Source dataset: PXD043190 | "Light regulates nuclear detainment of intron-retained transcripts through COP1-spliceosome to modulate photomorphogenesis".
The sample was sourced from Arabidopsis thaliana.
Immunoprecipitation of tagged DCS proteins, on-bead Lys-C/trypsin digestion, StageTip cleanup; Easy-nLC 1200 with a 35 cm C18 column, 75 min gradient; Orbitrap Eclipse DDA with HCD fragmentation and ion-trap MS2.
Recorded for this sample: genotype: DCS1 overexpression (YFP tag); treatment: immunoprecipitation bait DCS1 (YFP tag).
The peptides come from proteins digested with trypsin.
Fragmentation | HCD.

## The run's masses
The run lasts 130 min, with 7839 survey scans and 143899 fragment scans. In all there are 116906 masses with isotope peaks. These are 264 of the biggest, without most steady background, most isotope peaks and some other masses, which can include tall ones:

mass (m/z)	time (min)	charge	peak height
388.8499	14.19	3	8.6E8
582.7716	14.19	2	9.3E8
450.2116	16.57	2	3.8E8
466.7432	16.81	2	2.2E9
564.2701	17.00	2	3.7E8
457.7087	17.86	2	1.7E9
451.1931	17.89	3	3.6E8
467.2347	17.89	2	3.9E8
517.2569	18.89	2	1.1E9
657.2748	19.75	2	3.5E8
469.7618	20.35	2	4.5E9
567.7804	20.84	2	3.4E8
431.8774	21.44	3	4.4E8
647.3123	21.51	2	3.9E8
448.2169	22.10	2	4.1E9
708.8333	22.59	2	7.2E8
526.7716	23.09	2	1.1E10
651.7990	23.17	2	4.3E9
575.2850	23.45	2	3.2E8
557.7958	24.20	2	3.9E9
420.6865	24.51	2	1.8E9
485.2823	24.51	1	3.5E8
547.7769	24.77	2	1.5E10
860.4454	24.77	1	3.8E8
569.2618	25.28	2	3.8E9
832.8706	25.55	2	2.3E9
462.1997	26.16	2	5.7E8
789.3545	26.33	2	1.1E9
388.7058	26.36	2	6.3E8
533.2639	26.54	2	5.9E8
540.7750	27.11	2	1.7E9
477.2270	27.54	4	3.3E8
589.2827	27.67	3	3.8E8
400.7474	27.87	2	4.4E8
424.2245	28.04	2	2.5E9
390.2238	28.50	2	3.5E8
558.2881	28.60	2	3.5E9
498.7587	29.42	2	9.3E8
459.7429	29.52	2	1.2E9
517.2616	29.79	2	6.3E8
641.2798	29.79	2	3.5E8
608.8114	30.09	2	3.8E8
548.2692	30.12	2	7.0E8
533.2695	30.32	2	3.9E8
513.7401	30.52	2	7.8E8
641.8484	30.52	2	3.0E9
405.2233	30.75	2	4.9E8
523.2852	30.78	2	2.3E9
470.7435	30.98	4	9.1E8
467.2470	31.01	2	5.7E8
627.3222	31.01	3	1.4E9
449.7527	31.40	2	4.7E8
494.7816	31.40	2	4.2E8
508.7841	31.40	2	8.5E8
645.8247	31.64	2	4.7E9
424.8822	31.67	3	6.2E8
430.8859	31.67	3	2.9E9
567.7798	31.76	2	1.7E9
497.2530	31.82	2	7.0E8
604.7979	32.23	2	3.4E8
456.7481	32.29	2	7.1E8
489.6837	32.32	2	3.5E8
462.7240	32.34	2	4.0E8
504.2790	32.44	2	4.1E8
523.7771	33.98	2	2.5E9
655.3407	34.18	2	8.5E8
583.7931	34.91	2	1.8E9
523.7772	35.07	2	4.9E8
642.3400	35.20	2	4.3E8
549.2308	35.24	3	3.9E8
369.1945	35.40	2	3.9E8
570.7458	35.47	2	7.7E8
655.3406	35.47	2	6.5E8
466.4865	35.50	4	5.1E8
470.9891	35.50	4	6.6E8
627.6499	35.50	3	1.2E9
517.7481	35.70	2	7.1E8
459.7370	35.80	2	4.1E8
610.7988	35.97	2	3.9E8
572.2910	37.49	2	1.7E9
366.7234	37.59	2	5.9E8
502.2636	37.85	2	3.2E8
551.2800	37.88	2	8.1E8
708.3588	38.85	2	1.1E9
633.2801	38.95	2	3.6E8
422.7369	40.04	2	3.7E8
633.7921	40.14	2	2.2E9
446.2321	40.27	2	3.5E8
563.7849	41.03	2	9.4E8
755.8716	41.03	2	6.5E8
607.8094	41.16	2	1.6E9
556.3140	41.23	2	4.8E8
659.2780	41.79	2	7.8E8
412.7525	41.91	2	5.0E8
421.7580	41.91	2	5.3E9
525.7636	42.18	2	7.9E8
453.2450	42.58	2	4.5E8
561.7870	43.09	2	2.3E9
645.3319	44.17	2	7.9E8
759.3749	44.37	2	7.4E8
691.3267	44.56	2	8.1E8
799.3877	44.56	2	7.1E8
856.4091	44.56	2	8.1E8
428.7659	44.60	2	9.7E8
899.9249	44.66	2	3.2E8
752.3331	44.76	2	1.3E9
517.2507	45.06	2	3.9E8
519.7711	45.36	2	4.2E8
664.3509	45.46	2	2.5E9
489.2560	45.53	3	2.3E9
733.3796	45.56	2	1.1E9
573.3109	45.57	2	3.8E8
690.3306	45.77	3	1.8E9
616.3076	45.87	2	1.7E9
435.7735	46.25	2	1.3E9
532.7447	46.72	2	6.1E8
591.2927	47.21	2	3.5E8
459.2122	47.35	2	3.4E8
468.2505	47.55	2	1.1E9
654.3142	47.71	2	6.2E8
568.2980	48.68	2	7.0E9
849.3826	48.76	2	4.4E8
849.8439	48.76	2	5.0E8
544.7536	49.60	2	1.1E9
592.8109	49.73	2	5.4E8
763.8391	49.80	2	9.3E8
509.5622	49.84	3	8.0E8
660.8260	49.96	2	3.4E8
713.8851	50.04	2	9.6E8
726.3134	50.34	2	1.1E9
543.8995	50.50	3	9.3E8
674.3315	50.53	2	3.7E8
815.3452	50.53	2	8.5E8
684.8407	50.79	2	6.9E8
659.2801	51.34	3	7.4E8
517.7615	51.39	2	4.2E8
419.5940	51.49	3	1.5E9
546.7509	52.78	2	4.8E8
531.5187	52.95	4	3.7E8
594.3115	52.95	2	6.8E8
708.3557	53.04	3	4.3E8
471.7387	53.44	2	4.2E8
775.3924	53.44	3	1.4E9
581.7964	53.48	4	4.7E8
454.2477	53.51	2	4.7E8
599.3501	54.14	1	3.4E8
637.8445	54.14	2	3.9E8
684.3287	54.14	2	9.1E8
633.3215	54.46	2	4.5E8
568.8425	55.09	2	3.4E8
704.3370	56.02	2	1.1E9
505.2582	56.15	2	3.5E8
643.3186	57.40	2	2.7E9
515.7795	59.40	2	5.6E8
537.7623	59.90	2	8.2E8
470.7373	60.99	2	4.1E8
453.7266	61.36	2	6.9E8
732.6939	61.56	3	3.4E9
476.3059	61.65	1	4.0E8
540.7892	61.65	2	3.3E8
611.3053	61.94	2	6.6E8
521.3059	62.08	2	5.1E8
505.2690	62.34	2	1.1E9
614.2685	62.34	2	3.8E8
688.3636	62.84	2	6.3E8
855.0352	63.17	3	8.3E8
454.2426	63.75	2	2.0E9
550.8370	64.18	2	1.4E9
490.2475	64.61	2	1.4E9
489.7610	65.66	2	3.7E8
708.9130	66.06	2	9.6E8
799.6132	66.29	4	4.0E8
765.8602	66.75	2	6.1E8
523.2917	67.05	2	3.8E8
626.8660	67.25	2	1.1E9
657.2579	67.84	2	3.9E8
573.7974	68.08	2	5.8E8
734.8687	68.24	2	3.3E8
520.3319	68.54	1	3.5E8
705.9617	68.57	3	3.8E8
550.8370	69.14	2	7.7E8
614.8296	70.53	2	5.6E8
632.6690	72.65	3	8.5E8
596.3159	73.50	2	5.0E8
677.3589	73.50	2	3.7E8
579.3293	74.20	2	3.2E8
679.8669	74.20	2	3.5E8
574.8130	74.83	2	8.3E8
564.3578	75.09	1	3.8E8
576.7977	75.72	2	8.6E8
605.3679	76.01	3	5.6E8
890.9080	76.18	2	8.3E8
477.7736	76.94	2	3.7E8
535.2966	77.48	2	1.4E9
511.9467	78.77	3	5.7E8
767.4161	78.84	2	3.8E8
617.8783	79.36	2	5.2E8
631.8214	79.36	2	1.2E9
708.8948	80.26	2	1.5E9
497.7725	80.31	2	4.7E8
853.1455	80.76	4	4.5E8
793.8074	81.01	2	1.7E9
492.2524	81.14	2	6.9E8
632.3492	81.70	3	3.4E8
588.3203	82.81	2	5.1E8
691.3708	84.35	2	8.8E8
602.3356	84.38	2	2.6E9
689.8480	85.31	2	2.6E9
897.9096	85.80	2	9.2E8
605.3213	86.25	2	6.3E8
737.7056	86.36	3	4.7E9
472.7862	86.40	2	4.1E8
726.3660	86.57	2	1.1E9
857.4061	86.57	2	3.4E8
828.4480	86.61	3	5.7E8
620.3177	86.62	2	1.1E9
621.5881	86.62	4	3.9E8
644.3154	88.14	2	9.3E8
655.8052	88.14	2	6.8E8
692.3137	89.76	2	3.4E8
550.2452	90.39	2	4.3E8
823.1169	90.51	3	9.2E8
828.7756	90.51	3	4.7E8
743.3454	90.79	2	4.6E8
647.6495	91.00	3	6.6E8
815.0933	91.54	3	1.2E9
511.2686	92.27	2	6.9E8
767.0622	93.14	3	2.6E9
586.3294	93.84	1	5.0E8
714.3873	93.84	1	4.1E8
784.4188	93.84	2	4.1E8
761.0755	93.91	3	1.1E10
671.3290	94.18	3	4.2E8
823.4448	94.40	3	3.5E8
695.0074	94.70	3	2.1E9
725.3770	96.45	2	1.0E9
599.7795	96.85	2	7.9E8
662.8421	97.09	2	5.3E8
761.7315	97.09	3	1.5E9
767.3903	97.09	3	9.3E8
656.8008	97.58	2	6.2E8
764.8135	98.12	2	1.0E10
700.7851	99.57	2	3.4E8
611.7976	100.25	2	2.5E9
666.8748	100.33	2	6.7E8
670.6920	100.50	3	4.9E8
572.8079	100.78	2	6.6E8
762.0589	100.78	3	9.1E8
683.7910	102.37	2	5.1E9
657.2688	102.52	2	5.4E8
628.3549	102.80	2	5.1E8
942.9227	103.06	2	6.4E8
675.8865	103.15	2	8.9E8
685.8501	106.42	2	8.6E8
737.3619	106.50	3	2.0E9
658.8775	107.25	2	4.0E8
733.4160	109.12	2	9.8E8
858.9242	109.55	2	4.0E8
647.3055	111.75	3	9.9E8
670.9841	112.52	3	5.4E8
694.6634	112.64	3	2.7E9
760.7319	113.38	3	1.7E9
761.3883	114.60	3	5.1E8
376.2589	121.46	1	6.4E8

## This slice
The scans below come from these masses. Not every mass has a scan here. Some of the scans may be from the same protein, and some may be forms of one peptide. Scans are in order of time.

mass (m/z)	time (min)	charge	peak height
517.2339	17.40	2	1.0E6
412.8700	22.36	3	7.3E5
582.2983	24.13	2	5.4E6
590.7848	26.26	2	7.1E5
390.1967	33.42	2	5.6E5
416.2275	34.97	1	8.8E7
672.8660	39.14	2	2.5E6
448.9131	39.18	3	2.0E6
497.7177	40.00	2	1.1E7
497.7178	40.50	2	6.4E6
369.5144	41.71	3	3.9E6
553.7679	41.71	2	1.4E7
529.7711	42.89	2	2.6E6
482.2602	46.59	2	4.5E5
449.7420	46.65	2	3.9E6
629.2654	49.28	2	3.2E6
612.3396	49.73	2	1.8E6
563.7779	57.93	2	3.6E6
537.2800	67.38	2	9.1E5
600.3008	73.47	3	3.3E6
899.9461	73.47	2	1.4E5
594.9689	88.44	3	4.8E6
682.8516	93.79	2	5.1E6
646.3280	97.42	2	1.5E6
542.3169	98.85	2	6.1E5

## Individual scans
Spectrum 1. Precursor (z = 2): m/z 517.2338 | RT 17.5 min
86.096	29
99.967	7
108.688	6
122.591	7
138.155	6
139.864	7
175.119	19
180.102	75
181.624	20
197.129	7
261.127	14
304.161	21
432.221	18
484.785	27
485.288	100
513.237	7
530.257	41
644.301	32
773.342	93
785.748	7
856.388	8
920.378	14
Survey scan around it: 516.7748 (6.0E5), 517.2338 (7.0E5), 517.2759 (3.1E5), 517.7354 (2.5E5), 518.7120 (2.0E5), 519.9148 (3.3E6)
Top hit: LM[Oxidation]ENPEER
Conf.: 99%
Source protein: hypothetical protein (AXX17_At1g61270, A0A178W1I8)
Peak labels:
86.096 imm L/I
175.119 y1
197.129 b2-CH4SO
261.127 b2
304.161 y2
530.257 y4
644.301 y5
773.342 y6
920.378 y7

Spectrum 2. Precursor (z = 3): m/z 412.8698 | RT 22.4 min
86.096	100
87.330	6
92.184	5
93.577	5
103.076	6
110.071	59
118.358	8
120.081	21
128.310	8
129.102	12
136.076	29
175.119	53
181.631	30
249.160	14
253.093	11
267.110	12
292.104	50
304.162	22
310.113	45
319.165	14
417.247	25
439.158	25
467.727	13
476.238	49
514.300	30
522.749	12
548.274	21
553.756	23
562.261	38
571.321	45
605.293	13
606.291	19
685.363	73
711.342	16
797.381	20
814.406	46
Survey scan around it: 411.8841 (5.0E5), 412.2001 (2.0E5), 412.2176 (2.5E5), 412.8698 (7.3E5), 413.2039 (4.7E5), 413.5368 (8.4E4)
Top hit: IGDHENGPLER
Conf.: 99%
Source protein: Probable methyltransferase PMT15 (At4g00750, Q9ZPH9)
Peak labels:
86.096 imm L/I
110.071 imm H
175.119 y1
253.093 DH internal
267.110 HE internal
304.162 y2
310.113 GDH internal
417.247 y3
439.158 GDHE internal
467.727 y8-NH3^2
476.238 y8^2
514.300 y4
562.261 y10^2
571.321 y5
685.363 y6
797.381 y7-NH3
814.406 y7

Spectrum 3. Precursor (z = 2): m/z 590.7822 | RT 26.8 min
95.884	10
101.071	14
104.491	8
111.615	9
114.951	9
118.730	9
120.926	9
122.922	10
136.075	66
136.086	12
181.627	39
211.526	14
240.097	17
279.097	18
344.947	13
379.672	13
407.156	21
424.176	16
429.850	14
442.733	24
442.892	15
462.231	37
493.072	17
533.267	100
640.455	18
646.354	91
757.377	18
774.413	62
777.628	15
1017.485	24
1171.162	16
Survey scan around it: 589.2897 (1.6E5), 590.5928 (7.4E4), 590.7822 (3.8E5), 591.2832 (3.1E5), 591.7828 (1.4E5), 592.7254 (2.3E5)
Top hit: YDQQLAETGR
Conf.: 99%
Source protein: Probable methyltransferase PMT15 (At4g00750, Q9ZPH9)
Peak labels:
101.071 imm Q
136.075 imm Y
279.097 b2
407.156 b3
442.733 y8-H2O^2
462.231 y4
533.267 y5
646.354 y6
757.377 y7-NH3
774.413 y7

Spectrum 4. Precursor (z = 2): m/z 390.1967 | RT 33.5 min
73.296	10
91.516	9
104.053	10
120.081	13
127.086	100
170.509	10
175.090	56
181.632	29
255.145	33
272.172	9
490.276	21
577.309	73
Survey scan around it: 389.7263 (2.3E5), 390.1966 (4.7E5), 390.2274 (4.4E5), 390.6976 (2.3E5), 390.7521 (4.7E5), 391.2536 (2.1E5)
Top hit: AMSFAPR
Conf.: 85%
Close rivals: something else (15%)
Source protein: Probable methyltransferase PMT2 (At1g26850, B9DFI7) (or a close relative)
Peak labels:
104.053 imm M
120.081 imm F
175.090 a2
255.145 y2-NH3
272.172 y2
490.276 y4
577.309 y5

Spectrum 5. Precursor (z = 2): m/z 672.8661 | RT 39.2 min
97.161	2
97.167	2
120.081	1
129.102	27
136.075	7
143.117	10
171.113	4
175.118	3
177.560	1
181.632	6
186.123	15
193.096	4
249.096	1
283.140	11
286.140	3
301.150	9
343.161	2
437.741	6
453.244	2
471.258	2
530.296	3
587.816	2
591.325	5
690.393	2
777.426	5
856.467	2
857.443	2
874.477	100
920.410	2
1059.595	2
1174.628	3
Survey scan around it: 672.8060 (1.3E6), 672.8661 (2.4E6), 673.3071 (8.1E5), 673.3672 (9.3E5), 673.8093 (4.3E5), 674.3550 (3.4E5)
Top hit: GIDGKPSVGPVYR
Conf.: 99%
Source protein: Long chain acyl-CoA synthetase 1 (LACS1, O22898)
Peak labels:
136.075 imm Y
143.117 a2
171.113 b2
175.118 y1
186.123 GK internal
286.140 b3
301.150 DGK internal
343.161 b4
437.741 y8^2
453.244 b5-H2O
471.258 b5
530.296 y10^2
587.816 y11^2
591.325 y5
690.393 y6
777.426 y7
856.467 y8-H2O
857.443 y8-NH3
874.477 y8
1059.595 y10
1174.628 y11

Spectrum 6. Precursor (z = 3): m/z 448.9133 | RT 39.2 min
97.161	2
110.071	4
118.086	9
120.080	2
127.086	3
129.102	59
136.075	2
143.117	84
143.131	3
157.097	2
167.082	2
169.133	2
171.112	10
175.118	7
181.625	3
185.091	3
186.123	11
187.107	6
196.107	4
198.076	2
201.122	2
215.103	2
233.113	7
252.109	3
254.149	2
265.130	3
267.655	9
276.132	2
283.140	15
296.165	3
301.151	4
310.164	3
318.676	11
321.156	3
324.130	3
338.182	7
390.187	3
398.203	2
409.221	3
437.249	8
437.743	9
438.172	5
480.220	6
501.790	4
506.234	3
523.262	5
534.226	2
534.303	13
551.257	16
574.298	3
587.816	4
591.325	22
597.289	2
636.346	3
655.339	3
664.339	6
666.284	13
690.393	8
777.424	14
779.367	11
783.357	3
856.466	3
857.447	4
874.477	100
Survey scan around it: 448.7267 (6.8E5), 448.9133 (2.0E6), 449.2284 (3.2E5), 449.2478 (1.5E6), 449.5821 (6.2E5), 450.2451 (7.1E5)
The same neutral mass as scan 5, in a different charge state and at about the same time. Shared peaks include scan 5's b2, y1, y5, y6, y7, y8, y8^2 and y11^2.
Top hit: GIDGKPSVGPVYR
Conf.: 99%
Source protein: Long chain acyl-CoA synthetase 1 (LACS1, O22898)
Peak labels:
129.102 VG-CO internal
136.075 imm Y
143.117 a2
157.097 VG internal
167.082 PS-H2O internal
171.112 b2
175.118 y1
185.091 PS internal
186.123 GK internal
187.107 SV internal
254.149 VGP internal
267.655 y4^2
296.165 y5^2
301.151 DGK internal
321.156 y2-NH3
338.182 y2
398.203 DGKP internal
437.249 y3
437.743 y8^2
501.790 y9^2
534.303 y4
574.298 y5-NH3
587.816 y11^2
591.325 y5
655.339 b7
690.393 y6
777.424 y7
856.466 y8-H2O
857.447 y8-NH3
874.477 y8

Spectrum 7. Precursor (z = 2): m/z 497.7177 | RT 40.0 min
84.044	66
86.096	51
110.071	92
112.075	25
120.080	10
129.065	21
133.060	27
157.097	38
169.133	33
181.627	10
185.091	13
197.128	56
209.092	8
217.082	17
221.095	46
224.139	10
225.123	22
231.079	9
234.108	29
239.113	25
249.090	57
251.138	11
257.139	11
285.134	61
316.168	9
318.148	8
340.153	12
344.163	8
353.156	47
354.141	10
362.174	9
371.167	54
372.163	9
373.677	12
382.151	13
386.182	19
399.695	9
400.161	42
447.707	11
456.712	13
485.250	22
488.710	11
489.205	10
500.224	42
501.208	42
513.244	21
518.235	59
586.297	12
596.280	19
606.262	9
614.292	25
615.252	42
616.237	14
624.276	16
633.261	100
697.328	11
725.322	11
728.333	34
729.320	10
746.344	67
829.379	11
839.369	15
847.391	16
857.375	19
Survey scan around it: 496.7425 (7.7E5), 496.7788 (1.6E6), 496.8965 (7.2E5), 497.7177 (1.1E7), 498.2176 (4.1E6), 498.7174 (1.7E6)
Top hit: M[Oxidation]TLDFHTN
Conf.: 99%
Source protein: Small ribosomal subunit protein eS17z (RPS17A, P49205) (or a close relative)
Peak labels:
86.096 imm L/I
110.071 imm H
120.080 imm F
133.060 y1
185.091 b2-CH4SO
217.082 y2-NH3
221.095 a2
231.079 b2-H2O
234.108 y2
239.113 HT internal
249.090 b2
257.139 FH-CO internal
285.134 FH internal
344.163 b3-H2O
353.156 y3-H2O
354.141 y3-NH3
362.174 b3
371.167 y3
372.163 b6-H2O^2
373.677 y6^2
386.182 FHT internal
400.161 DFH internal
488.710 parent-H2O^2
489.205 parent-NH3^2
500.224 y4-H2O
501.208 y4-NH3
513.244 LDFH internal
518.235 y4
606.262 b5-H2O
615.252 y5-H2O
616.237 y5-NH3
633.261 y5
697.328 b6-CH4SO
728.333 y6-H2O
729.320 y6-NH3
746.344 y6
829.379 y7-H2O
847.391 y7

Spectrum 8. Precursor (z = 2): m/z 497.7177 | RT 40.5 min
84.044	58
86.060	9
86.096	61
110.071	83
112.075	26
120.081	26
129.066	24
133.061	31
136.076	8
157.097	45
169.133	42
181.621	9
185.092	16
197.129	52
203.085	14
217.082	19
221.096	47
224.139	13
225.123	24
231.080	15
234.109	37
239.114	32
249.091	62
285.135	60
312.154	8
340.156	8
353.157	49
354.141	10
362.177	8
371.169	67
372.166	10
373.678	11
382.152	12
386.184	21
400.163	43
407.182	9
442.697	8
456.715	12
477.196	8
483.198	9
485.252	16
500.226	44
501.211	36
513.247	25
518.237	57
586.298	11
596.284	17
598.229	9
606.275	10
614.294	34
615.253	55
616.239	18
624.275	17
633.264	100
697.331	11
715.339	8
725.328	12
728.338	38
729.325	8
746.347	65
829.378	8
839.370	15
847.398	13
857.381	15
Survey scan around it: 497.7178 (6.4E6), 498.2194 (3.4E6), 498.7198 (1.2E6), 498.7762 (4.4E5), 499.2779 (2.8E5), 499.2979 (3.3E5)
Same precursor as scan 7 and at about the same time. Recurring here: that scan's y1, y2, y3, y4, y5, y6, y6^2 and y7.
Top hit: M[Oxidation]TLDFHTN
Conf.: 99%
Source protein: Small ribosomal subunit protein eS17z (RPS17A, P49205) (or a close relative)
Peak labels:
86.096 imm L/I
110.071 imm H
120.081 imm F
133.061 y1
185.092 b2-CH4SO
217.082 y2-NH3
221.096 a2
231.080 b2-H2O
234.109 y2
239.114 HT internal
249.091 b2
285.135 FH internal
353.157 y3-H2O
354.141 y3-NH3
362.177 b3
371.169 y3
372.166 b6-H2O^2
373.678 y6^2
386.184 FHT internal
400.163 DFH internal
500.226 y4-H2O
501.211 y4-NH3
513.247 LDFH internal
518.237 y4
615.253 y5-H2O
616.239 y5-NH3
624.275 b5
633.264 y5
697.331 b6-CH4SO
728.338 y6-H2O
729.325 y6-NH3
746.347 y6
829.378 y7-H2O
847.398 y7

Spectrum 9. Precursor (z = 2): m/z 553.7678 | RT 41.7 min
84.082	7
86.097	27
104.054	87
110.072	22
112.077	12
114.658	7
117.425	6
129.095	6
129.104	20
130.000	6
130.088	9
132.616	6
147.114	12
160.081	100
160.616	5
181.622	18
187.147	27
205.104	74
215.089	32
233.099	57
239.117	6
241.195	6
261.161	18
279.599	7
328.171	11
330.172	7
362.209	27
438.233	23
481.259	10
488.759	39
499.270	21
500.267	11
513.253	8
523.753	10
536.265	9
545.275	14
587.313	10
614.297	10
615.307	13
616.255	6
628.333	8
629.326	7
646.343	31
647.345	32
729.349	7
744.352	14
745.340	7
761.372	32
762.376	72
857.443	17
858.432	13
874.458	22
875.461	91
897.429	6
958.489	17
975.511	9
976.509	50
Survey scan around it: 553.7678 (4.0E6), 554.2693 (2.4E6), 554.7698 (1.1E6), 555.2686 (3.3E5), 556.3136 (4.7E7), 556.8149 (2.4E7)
Top hit: MTLDFHTNK
Conf.: 99%
Source protein: Small ribosomal subunit protein eS17z (RPS17A, P49205) (or a close relative)
Peak labels:
84.082 imm K-NH3
86.097 imm L/I
104.054 imm M
110.072 imm H
129.104 y1-H2O
130.088 y1-NH3
147.114 y1
205.104 a2
215.089 b2-H2O
233.099 b2
239.117 HT internal
261.161 y2
328.171 b3-H2O
330.172 TLD internal
362.209 y3
481.259 y4-H2O
499.270 y4
513.253 LDFH internal
628.333 y5-H2O
646.343 y5
744.352 y6-NH3
745.340 b6
761.372 y6
874.458 y7
958.489 y8-NH3
975.511 y8

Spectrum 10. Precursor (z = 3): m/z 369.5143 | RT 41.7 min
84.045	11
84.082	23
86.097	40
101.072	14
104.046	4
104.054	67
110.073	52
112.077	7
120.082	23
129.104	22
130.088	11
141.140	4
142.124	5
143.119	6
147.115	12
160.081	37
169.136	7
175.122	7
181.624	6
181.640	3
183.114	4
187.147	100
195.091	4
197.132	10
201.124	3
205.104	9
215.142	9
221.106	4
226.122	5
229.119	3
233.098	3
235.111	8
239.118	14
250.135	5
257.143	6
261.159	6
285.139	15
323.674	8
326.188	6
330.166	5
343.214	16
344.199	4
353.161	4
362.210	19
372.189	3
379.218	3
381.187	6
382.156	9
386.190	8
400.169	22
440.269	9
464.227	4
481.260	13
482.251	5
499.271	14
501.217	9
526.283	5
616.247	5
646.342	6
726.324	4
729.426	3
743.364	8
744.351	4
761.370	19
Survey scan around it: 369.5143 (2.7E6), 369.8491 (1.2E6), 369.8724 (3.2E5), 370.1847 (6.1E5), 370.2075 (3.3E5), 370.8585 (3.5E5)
Same neutral mass as scan 9, in a different charge state and at about the same time. Shared peaks include scan 9's b2, y1, y2, y3, y4, y5 and y6.
Top hit: MTLDFHTNK
Conf.: 99%
Source protein: Small ribosomal subunit protein eS17z (RPS17A, P49205) (or a close relative)
Peak labels:
84.082 imm K-NH3
86.097 imm L/I
104.054 imm M
110.073 imm H
120.082 imm F
129.104 y1-H2O
130.088 y1-NH3
147.115 y1
187.147 TL-CO internal
197.132 TL-H2O internal
201.124 LD-CO internal
205.104 a2
215.142 TL internal
221.106 HT-H2O internal
229.119 LD internal
233.098 b2
239.118 HT internal
250.135 y4^2
257.143 FH-CO internal
261.159 y2
285.139 FH internal
323.674 y5^2
344.199 y3-H2O
353.161 HTN internal
362.210 y3
372.189 y6-H2O^2
381.187 y6^2
386.190 FHT internal
400.169 DFH internal
481.260 y4-H2O
482.251 y4-NH3
499.271 y4
501.217 DFHT internal
646.342 y5
743.364 y6-H2O
744.351 y6-NH3
761.370 y6

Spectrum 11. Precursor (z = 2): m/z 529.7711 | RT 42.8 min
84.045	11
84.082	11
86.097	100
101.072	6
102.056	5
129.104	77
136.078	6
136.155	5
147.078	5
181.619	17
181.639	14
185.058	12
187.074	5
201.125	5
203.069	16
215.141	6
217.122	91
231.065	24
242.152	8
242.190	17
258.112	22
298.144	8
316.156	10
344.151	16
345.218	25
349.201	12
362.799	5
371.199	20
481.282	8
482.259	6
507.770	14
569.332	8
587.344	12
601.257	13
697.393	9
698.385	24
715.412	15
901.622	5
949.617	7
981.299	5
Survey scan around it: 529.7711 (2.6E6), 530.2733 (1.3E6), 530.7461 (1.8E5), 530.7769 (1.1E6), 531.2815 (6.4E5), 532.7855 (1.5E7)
Top hit: DDIQELKPT
Conf.: 99%
Source protein: Long chain acyl-CoA synthetase 1 (LACS1, O22898)
Peak labels:
84.045 imm E-H2O
84.082 imm K-NH3
86.097 imm L/I
101.072 imm Q
102.056 y1-H2O
203.069 a2
217.122 y2
231.065 b2
242.152 IQ internal
242.190 LK internal
258.112 QE internal
316.156 a3
344.151 b3
345.218 y3
349.201 y6-H2O^2
371.199 IQE internal
587.344 y5
601.257 b5
697.393 y6-H2O
698.385 y6-NH3
715.412 y6

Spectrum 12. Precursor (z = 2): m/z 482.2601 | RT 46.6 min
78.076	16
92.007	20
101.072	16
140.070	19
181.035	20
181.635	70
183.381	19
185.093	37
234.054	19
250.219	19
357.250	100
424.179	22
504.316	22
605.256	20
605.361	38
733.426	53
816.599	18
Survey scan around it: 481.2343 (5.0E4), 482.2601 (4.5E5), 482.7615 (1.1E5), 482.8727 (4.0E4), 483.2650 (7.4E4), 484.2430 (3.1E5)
Top hit: ETGATFPLK
Conf.: 99%
Source protein: Protein SHOOT GRAVITROPISM 6 (SGR6, F4IP13)
Peak labels:
357.250 y3
504.316 y4
605.361 y5
733.426 y7

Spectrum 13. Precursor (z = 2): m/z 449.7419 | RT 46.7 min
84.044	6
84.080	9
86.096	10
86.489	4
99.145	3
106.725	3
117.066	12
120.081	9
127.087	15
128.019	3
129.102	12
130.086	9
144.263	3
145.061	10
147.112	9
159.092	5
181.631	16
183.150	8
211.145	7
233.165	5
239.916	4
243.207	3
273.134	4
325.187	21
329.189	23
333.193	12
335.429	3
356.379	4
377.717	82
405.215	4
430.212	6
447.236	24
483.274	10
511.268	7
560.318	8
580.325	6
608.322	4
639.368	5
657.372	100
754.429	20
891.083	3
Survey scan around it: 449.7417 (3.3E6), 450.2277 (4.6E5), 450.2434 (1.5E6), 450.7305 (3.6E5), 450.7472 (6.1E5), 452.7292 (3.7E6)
Top hit: SGPPINWK
Conf.: 99%
Source protein: Probable methyltransferase PMT2 (At1g26850, B9DFI7) (or a close relative)
Peak labels:
84.080 imm K-NH3
86.096 imm L/I
117.066 a2
129.102 y1-H2O
130.086 y1-NH3
145.061 b2
147.112 y1
159.092 imm W
183.150 PI-CO internal
211.145 PI internal
325.187 PIN internal
329.189 y5^2
333.193 y2
377.717 y6^2
430.212 y3-NH3
447.236 y3
511.268 PINW internal
560.318 y4
608.322 PPINW internal
657.372 y5
754.429 y6

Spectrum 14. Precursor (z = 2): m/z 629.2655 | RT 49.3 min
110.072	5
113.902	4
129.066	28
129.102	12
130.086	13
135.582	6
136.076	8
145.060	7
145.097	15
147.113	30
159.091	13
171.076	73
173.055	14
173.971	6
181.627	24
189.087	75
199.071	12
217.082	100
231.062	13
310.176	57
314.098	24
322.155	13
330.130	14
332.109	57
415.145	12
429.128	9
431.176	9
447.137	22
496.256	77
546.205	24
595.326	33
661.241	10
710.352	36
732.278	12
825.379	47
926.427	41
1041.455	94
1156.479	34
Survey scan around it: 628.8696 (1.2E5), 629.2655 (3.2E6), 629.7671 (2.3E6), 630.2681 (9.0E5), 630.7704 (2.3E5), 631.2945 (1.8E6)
Top hit: TDDTDDVWYK
Conf.: 99%
Source protein: Probable methyltransferase PMT2 (At1g26850, B9DFI7)
Peak labels:
129.102 y1-H2O
130.086 y1-NH3
136.076 imm Y
147.113 y1
159.091 imm W
189.087 a2
199.071 b2-H2O
217.082 b2
231.062 DD internal
310.176 y2
314.098 b3-H2O
330.130 DDV internal
332.109 b3
415.145 b4-H2O
431.176 TDDV internal
447.137 DDTD internal
496.256 y3
595.326 y4
710.352 y5
825.379 y6
926.427 y7
1041.455 y8
1156.479 y9

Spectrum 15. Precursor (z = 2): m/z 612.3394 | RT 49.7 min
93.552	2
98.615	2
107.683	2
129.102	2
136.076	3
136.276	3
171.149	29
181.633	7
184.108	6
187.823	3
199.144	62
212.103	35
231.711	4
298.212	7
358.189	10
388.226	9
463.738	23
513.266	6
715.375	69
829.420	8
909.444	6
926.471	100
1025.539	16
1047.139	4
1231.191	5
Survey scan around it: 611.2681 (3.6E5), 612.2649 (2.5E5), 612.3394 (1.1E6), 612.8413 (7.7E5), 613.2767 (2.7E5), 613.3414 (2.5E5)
Top hit: VVVPNPETVNR
Conf.: 99%
Source protein: Long chain acyl-CoA synthetase 1 (LACS1, O22898)
Peak labels:
171.149 a2
184.108 PN-CO internal
199.144 b2
212.103 PN internal
298.212 b3
358.189 y6^2
388.226 y3
463.738 y8^2
513.266 y9^2
715.375 y6
829.420 y7
909.444 y8-NH3
926.471 y8
1025.539 y9

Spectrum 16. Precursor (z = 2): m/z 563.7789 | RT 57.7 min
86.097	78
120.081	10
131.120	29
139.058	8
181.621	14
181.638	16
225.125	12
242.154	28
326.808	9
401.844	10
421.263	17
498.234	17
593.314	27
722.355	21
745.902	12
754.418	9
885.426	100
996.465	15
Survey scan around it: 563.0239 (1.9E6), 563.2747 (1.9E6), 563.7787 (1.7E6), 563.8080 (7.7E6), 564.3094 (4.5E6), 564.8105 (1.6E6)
Top hit: IQYEGDVFR
Conf.: 99%
Source protein: Probable methyltransferase PMT2 (At1g26850, B9DFI7)
Peak labels:
86.097 imm L/I
120.081 imm F
225.125 b2-NH3
242.154 b2
421.263 y3
593.314 y5
722.355 y6
885.426 y7
996.465 y8-NH3

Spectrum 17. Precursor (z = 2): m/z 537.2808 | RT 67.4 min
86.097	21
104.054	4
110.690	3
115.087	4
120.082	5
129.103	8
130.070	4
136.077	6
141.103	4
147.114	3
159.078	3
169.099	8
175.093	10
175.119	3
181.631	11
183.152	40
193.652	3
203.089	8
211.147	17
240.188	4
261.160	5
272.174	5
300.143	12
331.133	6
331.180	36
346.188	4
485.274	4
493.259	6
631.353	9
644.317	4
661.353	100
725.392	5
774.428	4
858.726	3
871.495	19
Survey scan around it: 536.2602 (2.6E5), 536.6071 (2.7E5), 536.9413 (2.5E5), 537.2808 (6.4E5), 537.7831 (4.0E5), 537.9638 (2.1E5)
Top hit: MAPIPAFGGGR
Conf.: 99%
Source protein: Small ribosomal subunit protein eS17z (RPS17A, P49205)
Peak labels:
86.097 imm L/I
104.054 imm M
120.082 imm F
141.103 AP-CO internal
169.099 AP internal
175.093 a2
175.119 y1
183.152 PI-CO internal
203.089 b2
211.147 PI internal
300.143 b3
331.180 y7^2
346.188 y4
493.259 y5
644.317 y7-NH3
661.353 y7
774.428 y8
871.495 y9

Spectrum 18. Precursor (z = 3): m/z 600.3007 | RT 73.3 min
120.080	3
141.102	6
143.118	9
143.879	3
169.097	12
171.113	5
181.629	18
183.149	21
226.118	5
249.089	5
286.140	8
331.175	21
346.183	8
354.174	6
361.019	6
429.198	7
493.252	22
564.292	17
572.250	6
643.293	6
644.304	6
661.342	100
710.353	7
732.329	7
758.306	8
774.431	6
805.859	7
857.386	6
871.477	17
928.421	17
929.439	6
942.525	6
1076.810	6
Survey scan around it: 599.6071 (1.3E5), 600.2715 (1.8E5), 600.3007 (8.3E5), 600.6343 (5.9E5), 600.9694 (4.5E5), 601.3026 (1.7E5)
Compared with scan 17, this peptide measures about 725.33 Da heavier. Shared peaks include scan 17's y4, y5, y7, y7^2, y8 and y9. Shifted by that mass: scan 17's b2 to 928.421 (b9 here).
Top hit: AVDPQQAM[Oxidation]APIPAFGGGR
Conf.: 99%
Source protein: Small ribosomal subunit protein eS17z (RPS17A, P49205)
Peak labels:
120.080 imm F
141.102 AP-CO internal
143.118 a2
169.097 AP internal
171.113 b2
226.118 PQ internal
286.140 b3
331.175 y7^2
346.183 y4
493.252 y5
564.292 y6
572.250 PQQAM[Oxidation] internal
661.342 y7
710.353 b7
774.431 y8
857.386 b8
871.477 y9
928.421 b9
942.525 y10

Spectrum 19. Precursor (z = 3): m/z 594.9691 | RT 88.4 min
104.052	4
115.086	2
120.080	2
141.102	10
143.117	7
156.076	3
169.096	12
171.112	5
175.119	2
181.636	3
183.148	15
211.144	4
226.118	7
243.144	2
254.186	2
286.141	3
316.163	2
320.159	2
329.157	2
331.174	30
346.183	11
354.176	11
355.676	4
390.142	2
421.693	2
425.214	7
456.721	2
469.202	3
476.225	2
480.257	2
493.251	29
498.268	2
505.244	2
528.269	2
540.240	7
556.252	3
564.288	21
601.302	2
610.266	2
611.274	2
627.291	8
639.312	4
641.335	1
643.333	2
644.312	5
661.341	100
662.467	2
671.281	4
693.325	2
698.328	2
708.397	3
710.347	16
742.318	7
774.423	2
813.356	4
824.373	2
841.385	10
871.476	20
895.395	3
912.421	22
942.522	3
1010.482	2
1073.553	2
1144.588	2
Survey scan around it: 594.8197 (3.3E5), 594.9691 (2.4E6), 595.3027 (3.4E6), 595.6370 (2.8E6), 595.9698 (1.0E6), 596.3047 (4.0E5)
Relative to scan 18, the neutral mass is about 15.99 Da lighter. The peaks in common include scan 18's y4, y5, y6, y7, y7^2, y8, y9 and y10. Moved by the same mass: scan 18's b8 to 841.385, b9 to 912.421.
Top hit: AVDPQQAMAPIPAFGGGR
Conf.: 99%
Source protein: Small ribosomal subunit protein eS17z (RPS17A, P49205)
Peak labels:
104.052 imm M
120.080 imm F
141.102 AP-CO internal
143.117 a2
169.096 AP internal
171.112 b2
175.119 y1
183.148 PI-CO internal
211.144 PI internal
226.118 PQ internal
286.141 b3
316.163 PAF internal
329.157 y4-NH3
331.174 y7^2
346.183 y4
354.176 PQQ internal
425.214 PQQA internal
469.202 DPQQ internal
476.225 y5-NH3
493.251 y5
556.252 PQQAM internal
564.288 y6
627.291 PQQAMA internal
639.312 b6
644.312 y7-NH3
661.341 y7
693.325 b7-NH3
710.347 b7
774.423 y8
841.385 b8
871.476 y9
895.395 b9-NH3
912.421 b9
942.522 y10
1073.553 y11
1144.588 y12

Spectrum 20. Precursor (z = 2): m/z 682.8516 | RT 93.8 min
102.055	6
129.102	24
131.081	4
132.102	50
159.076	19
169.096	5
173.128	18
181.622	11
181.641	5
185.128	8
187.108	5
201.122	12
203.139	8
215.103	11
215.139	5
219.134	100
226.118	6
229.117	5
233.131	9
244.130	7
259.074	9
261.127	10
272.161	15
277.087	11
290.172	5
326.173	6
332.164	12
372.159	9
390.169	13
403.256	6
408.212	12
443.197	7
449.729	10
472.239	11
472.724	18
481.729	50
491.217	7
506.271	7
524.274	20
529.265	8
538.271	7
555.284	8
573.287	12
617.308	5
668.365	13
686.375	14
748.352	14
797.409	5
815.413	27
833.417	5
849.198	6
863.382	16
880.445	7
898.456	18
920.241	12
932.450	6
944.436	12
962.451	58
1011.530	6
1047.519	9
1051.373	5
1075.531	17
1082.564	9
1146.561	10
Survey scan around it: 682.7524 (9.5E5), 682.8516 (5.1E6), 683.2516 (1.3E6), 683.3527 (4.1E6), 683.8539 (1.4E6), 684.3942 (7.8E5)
Top hit: VDKETLEM[Oxidation]LASL
Conf.: 99%
Source protein: Small ribosomal subunit protein eS17z (RPS17A, P49205) (or a close relative)
Peak labels:
102.055 imm E
131.081 AS-CO internal
132.102 y1
159.076 AS internal
185.128 LA internal
187.108 a2
201.122 y2-H2O
215.103 b2
215.139 TL internal
219.134 y2
233.131 M[Oxidation]L-CO internal
244.130 DK internal
259.074 EM[Oxidation]-H2O internal
261.127 M[Oxidation]L internal
272.161 y3-H2O
277.087 EM[Oxidation] internal
290.172 y3
326.173 b3-NH3
332.164 M[Oxidation]LA internal
372.159 LEM[Oxidation]-H2O internal
390.169 LEM[Oxidation] internal
403.256 y4
408.212 b7^2
472.239 b4
472.724 b8-H2O^2
481.729 b8^2
491.217 TLEM[Oxidation] internal
529.265 b9-H2O^2
538.271 b9^2
555.284 b5-H2O
573.287 b5
617.308 b11^2
668.365 b6-H2O
686.375 b6
797.409 b7-H2O
815.413 b7
898.456 b8-CH4SO
944.436 b8-H2O
962.451 b8
1011.530 b9-CH4SO
1075.531 b9
1146.561 b10

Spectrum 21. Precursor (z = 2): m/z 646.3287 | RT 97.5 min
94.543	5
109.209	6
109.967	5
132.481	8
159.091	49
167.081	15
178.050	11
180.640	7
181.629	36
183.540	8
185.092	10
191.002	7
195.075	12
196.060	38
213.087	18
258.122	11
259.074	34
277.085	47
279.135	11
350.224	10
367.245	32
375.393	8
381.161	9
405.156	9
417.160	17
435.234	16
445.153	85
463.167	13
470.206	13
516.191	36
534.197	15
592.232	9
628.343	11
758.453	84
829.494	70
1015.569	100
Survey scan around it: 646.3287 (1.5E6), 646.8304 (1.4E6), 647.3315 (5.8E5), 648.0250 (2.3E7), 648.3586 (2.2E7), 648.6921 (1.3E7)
Top hit: EM[Oxidation]WALPIRPY
Conf.: 99%
Source protein: hypothetical protein (AXX17_At1g61270, A0A178W1I8)
Peak labels:
159.091 imm W
213.087 b2-CH4SO
258.122 WA internal
259.074 b2-H2O
277.085 b2
279.135 y2
367.245 PIR internal
405.156 M[Oxidation]WA internal
435.234 y3
445.153 b3-H2O
463.167 b3
470.206 b4-CH4SO
516.191 b4-H2O
534.197 b4
628.343 y5-NH3
758.453 y6
829.494 y7
1015.569 y8

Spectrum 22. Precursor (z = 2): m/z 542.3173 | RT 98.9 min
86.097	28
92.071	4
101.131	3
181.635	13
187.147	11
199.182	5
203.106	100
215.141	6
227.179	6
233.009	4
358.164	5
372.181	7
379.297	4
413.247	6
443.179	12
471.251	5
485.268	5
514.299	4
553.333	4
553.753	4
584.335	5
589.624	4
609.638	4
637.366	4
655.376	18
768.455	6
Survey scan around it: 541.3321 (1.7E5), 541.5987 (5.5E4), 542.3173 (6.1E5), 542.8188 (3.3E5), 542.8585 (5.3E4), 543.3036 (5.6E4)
Top hit: ILEEVAIIPS
Conf.: 99%
Source protein: Small ribosomal subunit protein eS17z (RPS17A, P49205) (or a close relative)
Peak labels:
86.097 imm L/I
199.182 a2
203.106 y2
227.179 b2
358.164 EEV internal
372.181 LEE internal
413.247 EVAI internal
471.251 LEEV internal
485.268 b4
584.335 b5
637.366 b6-H2O
655.376 b6
768.455 b7

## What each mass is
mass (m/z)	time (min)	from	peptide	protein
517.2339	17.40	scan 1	LM[Oxidation]ENPEER	hypothetical protein (A0A178W1I8)
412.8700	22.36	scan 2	IGDHENGPLER	At4g00750
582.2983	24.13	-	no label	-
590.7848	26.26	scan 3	YDQQLAETGR	At4g00750
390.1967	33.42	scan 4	AMSFAPR	At1g26850 (or a close relative)
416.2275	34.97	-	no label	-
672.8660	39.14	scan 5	GIDGKPSVGPVYR	LACS1
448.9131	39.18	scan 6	GIDGKPSVGPVYR	LACS1
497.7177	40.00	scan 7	M[Oxidation]TLDFHTN	RPS17A (or a close relative)
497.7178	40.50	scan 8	M[Oxidation]TLDFHTN	RPS17A (or a close relative)
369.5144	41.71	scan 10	MTLDFHTNK	RPS17A (or a close relative)
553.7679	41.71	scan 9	MTLDFHTNK	RPS17A (or a close relative)
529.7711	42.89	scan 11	DDIQELKPT	LACS1
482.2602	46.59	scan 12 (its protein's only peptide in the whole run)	ETGATFPLK	SGR6 (rests on one peptide)
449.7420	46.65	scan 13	SGPPINWK	At1g26850 (or a close relative)
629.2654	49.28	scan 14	TDDTDDVWYK	At1g26850
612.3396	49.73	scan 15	VVVPNPETVNR	LACS1
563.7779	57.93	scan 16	IQYEGDVFR	At1g26850
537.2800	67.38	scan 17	MAPIPAFGGGR	RPS17A
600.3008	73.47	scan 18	AVDPQQAM[Oxidation]APIPAFGGGR	RPS17A
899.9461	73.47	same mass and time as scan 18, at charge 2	AVDPQQAM[Oxidation]APIPAFGGGR	RPS17A
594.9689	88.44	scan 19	AVDPQQAMAPIPAFGGGR	RPS17A
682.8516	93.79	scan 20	VDKETLEM[Oxidation]LASL	RPS17A (or a close relative)
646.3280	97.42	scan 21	EM[Oxidation]WALPIRPY	hypothetical protein (A0A178W1I8)
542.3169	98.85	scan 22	ILEEVAIIPS	RPS17A (or a close relative)

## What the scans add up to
- Scans 1 and 21: 2 peptides of hypothetical protein (AXX17_At1g61270, A0A178W1I8). These scans cover residues 15-22 and 42-51 of its 98 residues.
- Scans 2 and 3: 2 peptides of Probable methyltransferase PMT15 (At4g00750, Q9ZPH9). These scans cover residues 468-477 and 601-611 of its 633 residues.
- Scans 4, 13, 14 and 16: 4 peptides of Probable methyltransferase PMT2 (At1g26850, B9DFI7). These scans cover residues 170-178, 232-238, 308-315 and 379-388 of its 616 residues. 2 of the peptides could also come from a close relative.
- Scans 5, 6, 11 and 15: 3 peptides of Long chain acyl-CoA synthetase 1 (LACS1, O22898). These scans cover residues 14-26, 306-314 and 559-569 of its 660 residues.
- Scans 7, 8, 9, 10, 17, 18, 19, 20 and 22: 6 peptides of Small ribosomal subunit protein eS17z (RPS17A, P49205). These scans cover residues 24-32, 34-43, 98-109 and 119-136 of its 141 residues. 4 of the peptides could also come from a close relative.